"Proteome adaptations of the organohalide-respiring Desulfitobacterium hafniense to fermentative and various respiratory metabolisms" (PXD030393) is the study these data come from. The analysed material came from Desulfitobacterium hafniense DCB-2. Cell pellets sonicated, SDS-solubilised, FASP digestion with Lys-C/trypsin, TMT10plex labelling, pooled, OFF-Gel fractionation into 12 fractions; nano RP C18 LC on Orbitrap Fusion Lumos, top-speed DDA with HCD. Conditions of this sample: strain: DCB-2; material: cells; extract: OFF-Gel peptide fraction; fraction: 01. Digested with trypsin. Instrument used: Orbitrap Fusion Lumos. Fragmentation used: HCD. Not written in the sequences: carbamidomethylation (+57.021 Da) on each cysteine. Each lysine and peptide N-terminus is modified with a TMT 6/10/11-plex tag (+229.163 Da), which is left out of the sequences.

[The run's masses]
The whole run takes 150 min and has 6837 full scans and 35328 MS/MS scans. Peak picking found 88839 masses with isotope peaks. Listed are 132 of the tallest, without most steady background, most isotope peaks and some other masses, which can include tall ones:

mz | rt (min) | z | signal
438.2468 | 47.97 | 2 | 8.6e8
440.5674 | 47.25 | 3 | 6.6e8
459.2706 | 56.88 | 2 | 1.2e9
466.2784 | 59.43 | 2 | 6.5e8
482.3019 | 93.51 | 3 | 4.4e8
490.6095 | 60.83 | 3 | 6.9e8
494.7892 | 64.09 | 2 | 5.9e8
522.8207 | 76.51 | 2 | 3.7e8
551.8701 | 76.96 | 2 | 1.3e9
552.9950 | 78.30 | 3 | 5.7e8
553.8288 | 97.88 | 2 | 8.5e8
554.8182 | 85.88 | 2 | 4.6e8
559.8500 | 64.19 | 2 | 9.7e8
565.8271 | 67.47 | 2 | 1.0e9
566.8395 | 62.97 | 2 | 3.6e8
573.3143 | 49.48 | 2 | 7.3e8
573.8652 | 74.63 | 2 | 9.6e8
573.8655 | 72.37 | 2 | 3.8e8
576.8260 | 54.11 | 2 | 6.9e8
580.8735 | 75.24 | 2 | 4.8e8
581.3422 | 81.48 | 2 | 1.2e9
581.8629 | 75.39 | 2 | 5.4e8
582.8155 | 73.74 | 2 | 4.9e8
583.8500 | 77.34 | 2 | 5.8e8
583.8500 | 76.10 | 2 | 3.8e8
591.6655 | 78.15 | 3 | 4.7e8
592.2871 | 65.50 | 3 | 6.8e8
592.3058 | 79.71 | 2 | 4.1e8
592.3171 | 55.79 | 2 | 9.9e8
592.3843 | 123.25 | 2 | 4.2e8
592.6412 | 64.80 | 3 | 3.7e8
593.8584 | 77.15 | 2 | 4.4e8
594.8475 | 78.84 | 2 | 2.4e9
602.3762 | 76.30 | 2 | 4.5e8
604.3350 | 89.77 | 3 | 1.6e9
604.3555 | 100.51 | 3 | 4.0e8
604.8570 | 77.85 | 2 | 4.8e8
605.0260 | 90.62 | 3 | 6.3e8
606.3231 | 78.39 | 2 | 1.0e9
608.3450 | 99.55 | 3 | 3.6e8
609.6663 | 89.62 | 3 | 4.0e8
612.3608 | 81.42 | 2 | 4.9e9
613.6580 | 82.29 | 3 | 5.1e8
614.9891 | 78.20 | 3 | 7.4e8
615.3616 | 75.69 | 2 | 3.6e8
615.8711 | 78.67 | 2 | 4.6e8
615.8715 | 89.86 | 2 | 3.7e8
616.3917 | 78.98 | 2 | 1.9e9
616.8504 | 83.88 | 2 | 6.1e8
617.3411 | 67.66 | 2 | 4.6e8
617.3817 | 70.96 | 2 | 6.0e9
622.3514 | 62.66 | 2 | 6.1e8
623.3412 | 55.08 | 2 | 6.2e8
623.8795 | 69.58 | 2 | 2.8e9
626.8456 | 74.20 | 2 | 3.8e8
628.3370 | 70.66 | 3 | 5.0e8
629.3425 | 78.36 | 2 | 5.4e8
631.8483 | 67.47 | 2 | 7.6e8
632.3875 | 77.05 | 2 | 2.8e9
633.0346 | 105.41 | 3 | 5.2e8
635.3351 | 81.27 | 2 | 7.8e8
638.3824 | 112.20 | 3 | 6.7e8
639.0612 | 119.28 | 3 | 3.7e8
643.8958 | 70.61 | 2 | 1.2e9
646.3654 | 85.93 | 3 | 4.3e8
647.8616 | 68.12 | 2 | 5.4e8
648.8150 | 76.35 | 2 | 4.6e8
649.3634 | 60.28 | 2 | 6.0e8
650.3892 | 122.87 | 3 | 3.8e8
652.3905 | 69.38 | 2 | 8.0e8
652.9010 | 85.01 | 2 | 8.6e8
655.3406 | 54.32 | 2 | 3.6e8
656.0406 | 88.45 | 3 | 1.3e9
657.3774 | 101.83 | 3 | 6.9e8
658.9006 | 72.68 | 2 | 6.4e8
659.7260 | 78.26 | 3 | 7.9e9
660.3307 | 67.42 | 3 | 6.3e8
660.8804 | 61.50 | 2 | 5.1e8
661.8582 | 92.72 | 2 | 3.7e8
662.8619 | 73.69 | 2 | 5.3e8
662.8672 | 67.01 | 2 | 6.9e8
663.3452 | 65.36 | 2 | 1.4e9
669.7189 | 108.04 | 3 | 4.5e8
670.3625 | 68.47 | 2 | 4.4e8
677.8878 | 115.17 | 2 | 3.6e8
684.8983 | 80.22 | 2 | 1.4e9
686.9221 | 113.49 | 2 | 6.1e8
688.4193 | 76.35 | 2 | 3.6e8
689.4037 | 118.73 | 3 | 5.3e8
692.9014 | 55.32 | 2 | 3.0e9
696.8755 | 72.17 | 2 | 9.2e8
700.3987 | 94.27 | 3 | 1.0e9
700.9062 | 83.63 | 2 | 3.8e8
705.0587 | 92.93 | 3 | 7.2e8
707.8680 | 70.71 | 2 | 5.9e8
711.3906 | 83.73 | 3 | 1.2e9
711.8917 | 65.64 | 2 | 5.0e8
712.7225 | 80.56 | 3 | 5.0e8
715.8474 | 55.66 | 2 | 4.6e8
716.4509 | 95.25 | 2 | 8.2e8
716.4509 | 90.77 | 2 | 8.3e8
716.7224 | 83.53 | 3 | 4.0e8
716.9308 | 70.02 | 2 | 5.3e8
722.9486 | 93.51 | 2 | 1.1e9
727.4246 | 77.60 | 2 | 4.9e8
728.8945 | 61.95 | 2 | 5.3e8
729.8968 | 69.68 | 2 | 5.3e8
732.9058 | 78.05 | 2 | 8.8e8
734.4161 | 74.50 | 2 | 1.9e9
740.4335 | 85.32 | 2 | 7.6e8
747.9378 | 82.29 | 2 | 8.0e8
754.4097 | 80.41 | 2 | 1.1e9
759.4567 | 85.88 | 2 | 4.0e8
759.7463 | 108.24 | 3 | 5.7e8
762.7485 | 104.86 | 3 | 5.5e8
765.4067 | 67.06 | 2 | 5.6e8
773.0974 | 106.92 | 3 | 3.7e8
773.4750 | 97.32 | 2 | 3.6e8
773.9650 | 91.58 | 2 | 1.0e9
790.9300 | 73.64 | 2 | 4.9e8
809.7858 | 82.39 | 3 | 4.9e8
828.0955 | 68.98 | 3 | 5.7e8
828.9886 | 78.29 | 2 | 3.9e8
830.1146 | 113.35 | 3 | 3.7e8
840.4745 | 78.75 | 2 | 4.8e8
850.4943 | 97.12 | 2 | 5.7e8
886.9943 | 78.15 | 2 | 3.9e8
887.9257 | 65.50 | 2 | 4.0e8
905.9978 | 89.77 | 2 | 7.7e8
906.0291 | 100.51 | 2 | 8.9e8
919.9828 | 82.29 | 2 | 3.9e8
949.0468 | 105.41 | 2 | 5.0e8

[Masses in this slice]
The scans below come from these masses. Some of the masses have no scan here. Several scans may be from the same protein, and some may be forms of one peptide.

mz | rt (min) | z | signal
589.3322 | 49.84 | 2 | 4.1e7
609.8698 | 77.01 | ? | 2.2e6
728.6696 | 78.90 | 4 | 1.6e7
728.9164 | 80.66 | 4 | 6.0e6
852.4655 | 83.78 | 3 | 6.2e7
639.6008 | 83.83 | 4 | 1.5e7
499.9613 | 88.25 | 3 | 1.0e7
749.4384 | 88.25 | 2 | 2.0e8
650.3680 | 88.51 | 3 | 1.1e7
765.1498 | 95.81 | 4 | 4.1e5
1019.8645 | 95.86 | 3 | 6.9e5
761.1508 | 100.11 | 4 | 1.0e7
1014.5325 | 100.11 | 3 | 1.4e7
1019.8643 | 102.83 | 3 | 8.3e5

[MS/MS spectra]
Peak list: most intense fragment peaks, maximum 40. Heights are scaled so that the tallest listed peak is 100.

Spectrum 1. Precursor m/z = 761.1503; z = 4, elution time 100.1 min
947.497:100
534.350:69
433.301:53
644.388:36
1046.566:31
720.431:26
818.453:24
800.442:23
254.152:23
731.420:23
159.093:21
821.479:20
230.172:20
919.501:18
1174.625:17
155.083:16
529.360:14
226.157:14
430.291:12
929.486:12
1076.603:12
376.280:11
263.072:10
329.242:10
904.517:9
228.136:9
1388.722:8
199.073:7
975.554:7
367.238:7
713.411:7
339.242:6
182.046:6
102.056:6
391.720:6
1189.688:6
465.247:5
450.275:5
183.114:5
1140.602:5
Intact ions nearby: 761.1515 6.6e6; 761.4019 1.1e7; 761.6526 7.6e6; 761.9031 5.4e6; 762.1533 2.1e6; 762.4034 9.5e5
Ion assignments: y1 (376.280), y2 (433.301), y3 (534.350), y4 (720.431), y5 (821.479), y8 (1140.602), b1 (329.242), b2 (430.291), b3 (529.360), b4 (644.388), b5 (731.420), b6 (818.453), b7 (947.497), b8 (1046.566), b9 (1174.625), b11 (1388.722), y6-CH4SO (904.517), y7-CH4SO (975.554), y8-CH4SO (1076.603), y9-CH4SO (1189.688), b5-H2O (713.411), b6-H2O (800.442), b7-H2O (929.486), a7 (919.501), internal PG (155.083), internal VQ (228.136), internal PGV (254.152), internal DM[+15.9949] (263.072), internal PGVI (367.238), imm E (102.056), imm W (159.093), tag ion (230.172)
Proposed sequence: VTVDSSEVQVDM[+15.9949]PGVITAM[+15.9949]TWTGK
Reliability: 99%
Other candidates: -
Protein: Putative cell wall binding repeat 2-containing protein (Dhaf_4483, B8FWI6)

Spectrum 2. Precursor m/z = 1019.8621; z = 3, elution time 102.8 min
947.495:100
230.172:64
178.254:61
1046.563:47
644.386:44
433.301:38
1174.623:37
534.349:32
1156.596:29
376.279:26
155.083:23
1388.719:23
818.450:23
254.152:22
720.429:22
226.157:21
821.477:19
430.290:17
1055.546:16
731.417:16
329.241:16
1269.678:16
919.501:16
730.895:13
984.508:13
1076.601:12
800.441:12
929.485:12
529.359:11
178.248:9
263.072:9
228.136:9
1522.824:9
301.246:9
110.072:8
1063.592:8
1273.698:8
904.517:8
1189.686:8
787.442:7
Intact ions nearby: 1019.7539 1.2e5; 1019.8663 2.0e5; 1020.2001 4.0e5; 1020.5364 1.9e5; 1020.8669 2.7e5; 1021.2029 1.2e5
Relative to scan 1, the neutral mass is about 15.99 Da heavier. The peaks in common include scan 1's b8, b9, b11, y1, y2, y3, y4 and y5. Shifted by that mass: that scan's y8 to 1156.596.
Ion assignments: y1 (376.279), y2 (433.301), y3 (534.349), y4 (720.429), y5 (821.477), y6 (984.508), y7 (1055.546), y8 (1156.596), y9 (1269.678), y12 (1522.824), b1 (329.241), b2 (430.290), b3 (529.359), b4 (644.386), b5 (731.417), b6 (818.450), b7 (947.495), b8 (1046.563), b9 (1174.623), b10 (1273.698), b11 (1388.719), b6-H2O (800.441), b7-H2O (929.485), a1 (301.246), a7 (919.501), internal PG (155.083), internal VQ (228.136), internal PGV (254.152), internal DM[+15.9949] (263.072), tag ion (230.172)
Proposed sequence: VTVDSSEVQVDM[+15.9949]PGVITAM[+31.9898]TWTGK
Reliability: 60%
Other candidates: VTVDSSEVQVDMP[+15.9949]GVITAM[+31.9898]TWTGK (confidence 25%)
Positional isomers that this scan does not fully resolve.
Protein: Putative cell wall binding repeat 2-containing protein (Dhaf_4483, B8FWI6)

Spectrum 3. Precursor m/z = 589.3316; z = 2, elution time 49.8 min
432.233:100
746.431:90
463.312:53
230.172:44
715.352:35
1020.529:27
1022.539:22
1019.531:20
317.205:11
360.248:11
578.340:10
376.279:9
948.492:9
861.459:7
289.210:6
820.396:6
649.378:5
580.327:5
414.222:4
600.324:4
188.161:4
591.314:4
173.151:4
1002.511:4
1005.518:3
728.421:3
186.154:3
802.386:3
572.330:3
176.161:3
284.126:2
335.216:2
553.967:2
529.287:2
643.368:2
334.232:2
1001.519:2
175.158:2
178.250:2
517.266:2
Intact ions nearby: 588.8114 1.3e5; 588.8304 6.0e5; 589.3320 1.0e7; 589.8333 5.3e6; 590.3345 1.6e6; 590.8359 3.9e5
Ion assignments: y1 (376.279), y2 (463.312), y3 (578.340), y4 (649.378), y5 (746.431), y6 (861.459), b1 (317.205), b2 (432.233), b3 (529.287), b4 (600.324), b5 (715.352), b6 (802.386), y5-H2O (728.421), b2-H2O (414.222), a1 (289.210), a4 (572.330), prec-H2O^2 (580.327), internal DPA (284.126), tag ion (230.172)
Proposed sequence: SDPADSK
Reliability: 99%
Other candidates: -
Protein: Putative cell wall binding repeat 2-containing protein (Dhaf_4483, B8FWI6)

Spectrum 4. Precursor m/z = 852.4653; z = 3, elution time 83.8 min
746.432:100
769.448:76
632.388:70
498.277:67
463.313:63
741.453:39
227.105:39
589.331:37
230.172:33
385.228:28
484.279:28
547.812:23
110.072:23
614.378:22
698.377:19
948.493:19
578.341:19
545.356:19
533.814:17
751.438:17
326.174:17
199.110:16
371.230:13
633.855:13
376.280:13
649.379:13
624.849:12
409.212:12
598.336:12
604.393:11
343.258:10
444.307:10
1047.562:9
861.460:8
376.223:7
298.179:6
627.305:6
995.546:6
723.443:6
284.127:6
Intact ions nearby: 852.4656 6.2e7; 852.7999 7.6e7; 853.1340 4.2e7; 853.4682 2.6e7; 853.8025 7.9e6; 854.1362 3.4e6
Relative to scan 3, this peptide measures about 1377.73 Da heavier. Recurring here: that scan's y1, y2, y3, y4, y5 and y6.
Ion assignments: y1 (376.280), y2 (463.313), y3 (578.341), y4 (649.379), y5 (746.432), y6 (861.460), y7 (948.493), y8 (1047.562), b1 (343.258), b2 (444.307), b3 (545.356), b4 (632.388), b5 (769.448), b5^2 (385.228), b7 (995.546), b7^2 (498.277), b8^2 (547.812), b9^2 (598.336), b10^2 (633.855), b11^2 (698.377), b4-H2O (614.378), b5-H2O (751.438), b5-H2O^2 (376.223), b9-H2O^2 (589.331), b10-H2O^2 (624.849), a4 (604.393), a5 (741.453), internal PQ[+0.9840]-CO (199.110), internal PQ[+0.9840] (227.105), internal DPA (284.127), internal PQ[+0.9840]V (326.174), internal PQ[+0.9840]VTAE (627.305), imm H (110.072), tag ion (230.172)
Proposed sequence: LTTSHPQ[+0.9840]VTAELVSDPADSK
Reliability: 98%
Other candidates: -
Protein: Putative cell wall binding repeat 2-containing protein (Dhaf_4483, B8FWI6)

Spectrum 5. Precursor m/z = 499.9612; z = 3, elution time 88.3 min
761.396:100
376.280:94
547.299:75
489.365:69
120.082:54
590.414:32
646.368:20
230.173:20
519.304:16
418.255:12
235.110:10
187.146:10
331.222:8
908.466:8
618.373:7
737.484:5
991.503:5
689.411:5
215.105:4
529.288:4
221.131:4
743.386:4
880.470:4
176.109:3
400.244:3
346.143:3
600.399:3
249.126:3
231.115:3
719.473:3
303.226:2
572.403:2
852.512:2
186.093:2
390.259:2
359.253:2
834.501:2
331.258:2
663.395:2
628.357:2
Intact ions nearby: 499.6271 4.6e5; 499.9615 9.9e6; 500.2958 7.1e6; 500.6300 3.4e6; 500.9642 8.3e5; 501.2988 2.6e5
Ion assignments: y1 (376.280), y2 (489.365), y3 (590.414), y4 (737.484), y5 (852.512), b1 (331.222), b2 (418.255), b3 (547.299), b4 (646.368), b5 (761.396), b6 (908.466), y1-NH3 (359.253), y3-H2O (572.403), y4-H2O (719.473), y5-H2O (834.501), b2-H2O (400.244), b3-H2O (529.288), b4-H2O (628.357), b5-H2O (743.386), b7-H2O (991.503), a1 (303.226), a2 (390.259), a3 (519.304), a4 (618.373), a6 (880.470), internal VD (215.105), internal FT-CO (221.131), internal FT-H2O (231.115), internal FT (249.126), imm F (120.082), tag ion (230.173)
Proposed sequence: TSQ[+0.9840]VDFTLK
Reliability: 99%
Other candidates: -
Protein: Putative cell wall binding repeat 2-containing protein (Dhaf_4483, B8FWI6)

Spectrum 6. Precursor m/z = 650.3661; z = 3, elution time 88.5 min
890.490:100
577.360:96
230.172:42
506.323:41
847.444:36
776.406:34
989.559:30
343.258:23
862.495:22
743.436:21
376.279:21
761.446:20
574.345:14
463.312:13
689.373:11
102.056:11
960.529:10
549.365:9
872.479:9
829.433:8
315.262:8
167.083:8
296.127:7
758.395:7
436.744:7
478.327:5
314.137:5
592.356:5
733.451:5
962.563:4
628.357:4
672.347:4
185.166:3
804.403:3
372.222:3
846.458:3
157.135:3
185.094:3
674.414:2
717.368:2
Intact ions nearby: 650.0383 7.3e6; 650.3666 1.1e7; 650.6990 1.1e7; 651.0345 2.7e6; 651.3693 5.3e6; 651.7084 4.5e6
Ion assignments: y1 (376.279), y2 (463.312), y3 (592.356), y4 (689.373), y5 (776.406), y6 (847.444), y7 (960.529), b1 (343.258), b2 (506.323), b3 (577.360), b4 (674.414), b5 (761.446), b6 (890.490), b7 (989.559), y3-H2O (574.345), y4-NH3 (672.347), y5-H2O (758.395), y6-H2O (829.433), b5-H2O (743.436), b6-H2O (872.479), a1 (315.262), a2 (478.327), a3 (549.365), a5 (733.451), a6 (862.495), internal PS-H2O (167.083), internal PS (185.094), internal PSE-H2O (296.127), internal PSE (314.137), imm E (102.056), tag ion (230.172)
Proposed sequence: LYAPSEVIASN[-17.0265]ESK
Reliability: 75%
Other candidates: -
Protein: Putative cell wall binding repeat 2-containing protein (Dhaf_4483, B8FWI6), if the peptide is right

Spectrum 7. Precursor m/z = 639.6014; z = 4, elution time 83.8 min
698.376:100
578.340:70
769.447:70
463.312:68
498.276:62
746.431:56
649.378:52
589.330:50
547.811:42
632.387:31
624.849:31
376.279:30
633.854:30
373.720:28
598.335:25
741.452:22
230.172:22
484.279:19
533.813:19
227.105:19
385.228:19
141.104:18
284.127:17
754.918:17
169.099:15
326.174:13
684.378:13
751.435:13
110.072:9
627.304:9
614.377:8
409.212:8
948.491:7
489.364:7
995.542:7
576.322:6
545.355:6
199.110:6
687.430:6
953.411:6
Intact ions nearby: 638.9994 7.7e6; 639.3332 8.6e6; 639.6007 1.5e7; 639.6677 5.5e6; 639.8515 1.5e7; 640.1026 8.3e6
The same neutral mass as scan 4, at another charge and at about the same time. Recurring here: that scan's b10^2, b11^2, y1, y2, y3, y4, y5 and y7.
Ion assignments: y1 (376.279), y2 (463.312), y3 (578.340), y4 (649.378), y5 (746.431), y5^2 (373.720), y7 (948.491), b3 (545.355), b4 (632.387), b5 (769.447), b5^2 (385.228), b7 (995.542), b7^2 (498.276), b8^2 (547.811), b9^2 (598.335), b10^2 (633.854), b11^2 (698.376), b12^2 (754.918), b4-H2O (614.377), b5-H2O (751.435), b9-H2O^2 (589.330), b10-H2O^2 (624.849), a5 (741.452), internal PA-CO (141.104), internal PA (169.099), internal PQ[+0.9840]-CO (199.110), internal PQ[+0.9840] (227.105), internal DPA (284.127), internal PQ[+0.9840]V (326.174), internal PQ[+0.9840]VTAE (627.304), imm H (110.072), tag ion (230.172)
Proposed sequence: LTTSHPQ[+0.9840]VTAELVSDPADSK
Reliability: 95%
Other candidates: -
Protein: Putative cell wall binding repeat 2-containing protein (Dhaf_4483, B8FWI6)

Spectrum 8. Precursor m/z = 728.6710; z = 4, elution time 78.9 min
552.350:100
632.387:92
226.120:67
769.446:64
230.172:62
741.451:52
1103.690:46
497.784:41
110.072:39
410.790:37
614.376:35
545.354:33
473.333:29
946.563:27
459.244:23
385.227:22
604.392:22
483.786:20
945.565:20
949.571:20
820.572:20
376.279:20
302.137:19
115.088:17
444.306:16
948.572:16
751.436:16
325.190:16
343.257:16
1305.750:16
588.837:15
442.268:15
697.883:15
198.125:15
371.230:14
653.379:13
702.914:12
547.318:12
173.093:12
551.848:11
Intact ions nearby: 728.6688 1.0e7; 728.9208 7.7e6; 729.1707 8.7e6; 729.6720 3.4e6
Compared with scan 7, the neutral mass is about 356.28 Da heavier. The peaks in common include that scan's b3, b4, b5, b5^2 and y1.
Ion assignments: y1 (376.279), y3 (820.572), y3^2 (410.790), y6 (1103.690), y6^2 (552.350), y8 (1305.750), y8^2 (653.379), y9^2 (702.914), b1 (343.257), b2 (444.306), b3 (545.354), b4 (632.387), b5 (769.446), b5^2 (385.227), b7^2 (497.784), b8^2 (547.318), b11^2 (697.883), b4-H2O (614.376), b5-H2O (751.436), b9-H2O^2 (588.837), a4 (604.392), a5 (741.451), internal TA (173.093), internal PQ-CO (198.125), internal PQ (226.120), internal TAE (302.137), internal PQV (325.190), imm H (110.072), tag ion (230.172)
Proposed sequence: LTTSHPQVTAELVSDPADSKK
Reliability: 99%
Other candidates: -
Protein: Putative cell wall binding repeat 2-containing protein (Dhaf_4483, B8FWI6)

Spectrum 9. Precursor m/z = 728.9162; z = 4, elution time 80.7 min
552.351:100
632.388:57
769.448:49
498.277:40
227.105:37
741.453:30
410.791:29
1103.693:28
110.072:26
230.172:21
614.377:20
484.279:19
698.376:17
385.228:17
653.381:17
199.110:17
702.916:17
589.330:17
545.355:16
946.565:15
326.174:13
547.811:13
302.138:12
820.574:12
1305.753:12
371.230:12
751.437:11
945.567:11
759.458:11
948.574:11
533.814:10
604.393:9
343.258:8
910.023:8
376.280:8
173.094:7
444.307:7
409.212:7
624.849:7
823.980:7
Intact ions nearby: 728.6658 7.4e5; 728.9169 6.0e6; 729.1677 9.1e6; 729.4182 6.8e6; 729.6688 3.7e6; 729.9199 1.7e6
Against scan 8, this peptide measures about 0.98 Da heavier. Recurring here: scan 8's y1, y3, y3^2, y6, y6^2, y8, y8^2 and y9^2. Shifted by that mass, divided by the ion's charge: scan 8's b7^2 to 498.277, b8^2 to 547.811, b11^2 to 698.376.
Ion assignments: y1 (376.280), y3 (820.574), y3^2 (410.791), y6 (1103.693), y6^2 (552.351), y8 (1305.753), y8^2 (653.381), y9^2 (702.916), y10^2 (759.458), y11^2 (823.980), y13^2 (910.023), b1 (343.258), b2 (444.307), b3 (545.355), b4 (632.388), b5 (769.448), b5^2 (385.228), b7^2 (498.277), b8^2 (547.811), b11^2 (698.376), b4-H2O (614.377), b5-H2O (751.437), b9-H2O^2 (589.330), b10-H2O^2 (624.849), a4 (604.393), a5 (741.453), internal TA (173.094), internal PQ[+0.9840]-CO (199.110), internal PQ[+0.9840] (227.105), internal TAE (302.138), internal PQ[+0.9840]V (326.174), imm H (110.072), tag ion (230.172)
Proposed sequence: LTTSHPQ[+0.9840]VTAELVSDPADSKK
Reliability: 95%
Other candidates: -
Protein: Putative cell wall binding repeat 2-containing protein (Dhaf_4483, B8FWI6)

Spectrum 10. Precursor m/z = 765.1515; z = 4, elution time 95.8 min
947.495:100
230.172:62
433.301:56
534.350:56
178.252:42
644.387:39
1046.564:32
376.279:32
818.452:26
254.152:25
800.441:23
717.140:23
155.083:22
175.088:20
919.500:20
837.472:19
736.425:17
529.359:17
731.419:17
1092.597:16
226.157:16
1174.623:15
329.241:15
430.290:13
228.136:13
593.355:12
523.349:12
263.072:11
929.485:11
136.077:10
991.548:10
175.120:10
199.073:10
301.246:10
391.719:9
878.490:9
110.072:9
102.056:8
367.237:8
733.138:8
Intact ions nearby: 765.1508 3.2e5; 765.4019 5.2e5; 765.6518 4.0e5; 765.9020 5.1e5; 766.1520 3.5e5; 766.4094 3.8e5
Against scan 1, this peptide measures about 16.00 Da heavier. The peaks in common include that scan's b5, b6, b7, b8, b9, y1, y2 and y3. Moved by the same mass: that scan's y4 to 736.425, y5 to 837.472.
Ion assignments: y1 (376.279), y2 (433.301), y3 (534.350), y4 (736.425), y5 (837.472), b1 (329.241), b2 (430.290), b3 (529.359), b4 (644.387), b5 (731.419), b6 (818.452), b7 (947.495), b8 (1046.564), b9 (1174.623), b6-H2O (800.441), b7-H2O (929.485), a1 (301.246), a7 (919.500), internal PG (155.083), internal VQ (228.136), internal PGV (254.152), internal PGVI (367.237), imm E (102.056), tag ion (230.172)
Proposed sequence: VTVDSSEVQVDMPGVITAM[+31.9898]TW[+15.9949]TGK
Reliability: 90%
Other candidates: -
Protein: Putative cell wall binding repeat 2-containing protein (Dhaf_4483, B8FWI6)

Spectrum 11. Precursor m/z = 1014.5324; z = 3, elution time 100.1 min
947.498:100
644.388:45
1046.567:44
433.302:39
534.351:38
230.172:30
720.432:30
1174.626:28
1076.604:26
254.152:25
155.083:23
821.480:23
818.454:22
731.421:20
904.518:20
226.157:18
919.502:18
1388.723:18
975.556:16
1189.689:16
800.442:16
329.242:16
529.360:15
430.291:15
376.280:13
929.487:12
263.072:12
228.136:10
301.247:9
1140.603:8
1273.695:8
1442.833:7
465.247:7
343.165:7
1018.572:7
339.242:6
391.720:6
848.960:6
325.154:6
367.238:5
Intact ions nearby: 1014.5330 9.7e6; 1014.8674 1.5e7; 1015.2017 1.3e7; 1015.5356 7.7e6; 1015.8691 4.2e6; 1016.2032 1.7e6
Same neutral mass as scan 1, at another charge and at about the same time. The peaks in common include scan 1's b9, b11, y1, y2, y3, y4, y5 and y8.
Ion assignments: y1 (376.280), y2 (433.302), y3 (534.351), y4 (720.432), y5 (821.480), y8 (1140.603), b1 (329.242), b2 (430.291), b3 (529.360), b4 (644.388), b5 (731.421), b6 (818.454), b7 (947.498), b8 (1046.567), b9 (1174.626), b10 (1273.695), b11 (1388.723), y6-CH4SO (904.518), y7-CH4SO (975.556), y8-CH4SO (1076.604), y9-CH4SO (1189.689), y12-CH4SO (1442.833), b6-H2O (800.442), b7-H2O (929.487), a1 (301.247), a7 (919.502), a8 (1018.572), internal PG (155.083), internal VQ (228.136), internal PGV (254.152), internal DM[+15.9949] (263.072), internal QVD (343.165), internal PGVI (367.238), tag ion (230.172)
Proposed sequence: VTVDSSEVQVDM[+15.9949]PGVITAM[+15.9949]TWTGK
Reliability: 99%
Other candidates: -
Protein: Putative cell wall binding repeat 2-containing protein (Dhaf_4483, B8FWI6)

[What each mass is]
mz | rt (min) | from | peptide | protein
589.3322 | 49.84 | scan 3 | SDPADSK | Putative cell wall binding repeat 2-containing protein (B8FWI6)
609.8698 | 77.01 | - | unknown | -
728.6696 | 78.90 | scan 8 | LTTSHPQVTAELVSDPADSKK | Putative cell wall binding repeat 2-containing protein (B8FWI6)
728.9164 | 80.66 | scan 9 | LTTSHPQ[+0.9840]VTAELVSDPADSKK | Putative cell wall binding repeat 2-containing protein (B8FWI6)
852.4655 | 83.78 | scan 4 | LTTSHPQ[+0.9840]VTAELVSDPADSK | Putative cell wall binding repeat 2-containing protein (B8FWI6)
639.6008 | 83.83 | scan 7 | LTTSHPQ[+0.9840]VTAELVSDPADSK | Putative cell wall binding repeat 2-containing protein (B8FWI6)
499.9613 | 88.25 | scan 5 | TSQ[+0.9840]VDFTLK | Putative cell wall binding repeat 2-containing protein (B8FWI6)
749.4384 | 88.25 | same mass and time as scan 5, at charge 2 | TSQ[+0.9840]VDFTLK | Putative cell wall binding repeat 2-containing protein (B8FWI6)
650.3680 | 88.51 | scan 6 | LYAPSEVIASN[-17.0265]ESK (uncertain) | Putative cell wall binding repeat 2-containing protein (B8FWI6), if the peptide is right
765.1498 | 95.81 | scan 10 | VTVDSSEVQVDMPGVITAM[+31.9898]TW[+15.9949]TGK | Putative cell wall binding repeat 2-containing protein (B8FWI6)
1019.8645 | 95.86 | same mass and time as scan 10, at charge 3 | VTVDSSEVQVDMPGVITAM[+31.9898]TW[+15.9949]TGK | Putative cell wall binding repeat 2-containing protein (B8FWI6)
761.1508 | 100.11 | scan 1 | VTVDSSEVQVDM[+15.9949]PGVITAM[+15.9949]TWTGK | Putative cell wall binding repeat 2-containing protein (B8FWI6)
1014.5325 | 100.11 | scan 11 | VTVDSSEVQVDM[+15.9949]PGVITAM[+15.9949]TWTGK | Putative cell wall binding repeat 2-containing protein (B8FWI6)
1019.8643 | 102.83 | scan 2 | VTVDSSEVQVDM[+15.9949]PGVITAM[+31.9898]TWTGK (site uncertain) | Putative cell wall binding repeat 2-containing protein (B8FWI6)

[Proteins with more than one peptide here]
- Scans 1, 2, 3, 4, 5, 7, 8, 9, 10 and 11: 5 peptides of Putative cell wall binding repeat 2-containing protein (Dhaf_4483, B8FWI6). These scans cover residues 564-584 and 589-621 of its 1135 residues. Scan 6 may belong here too.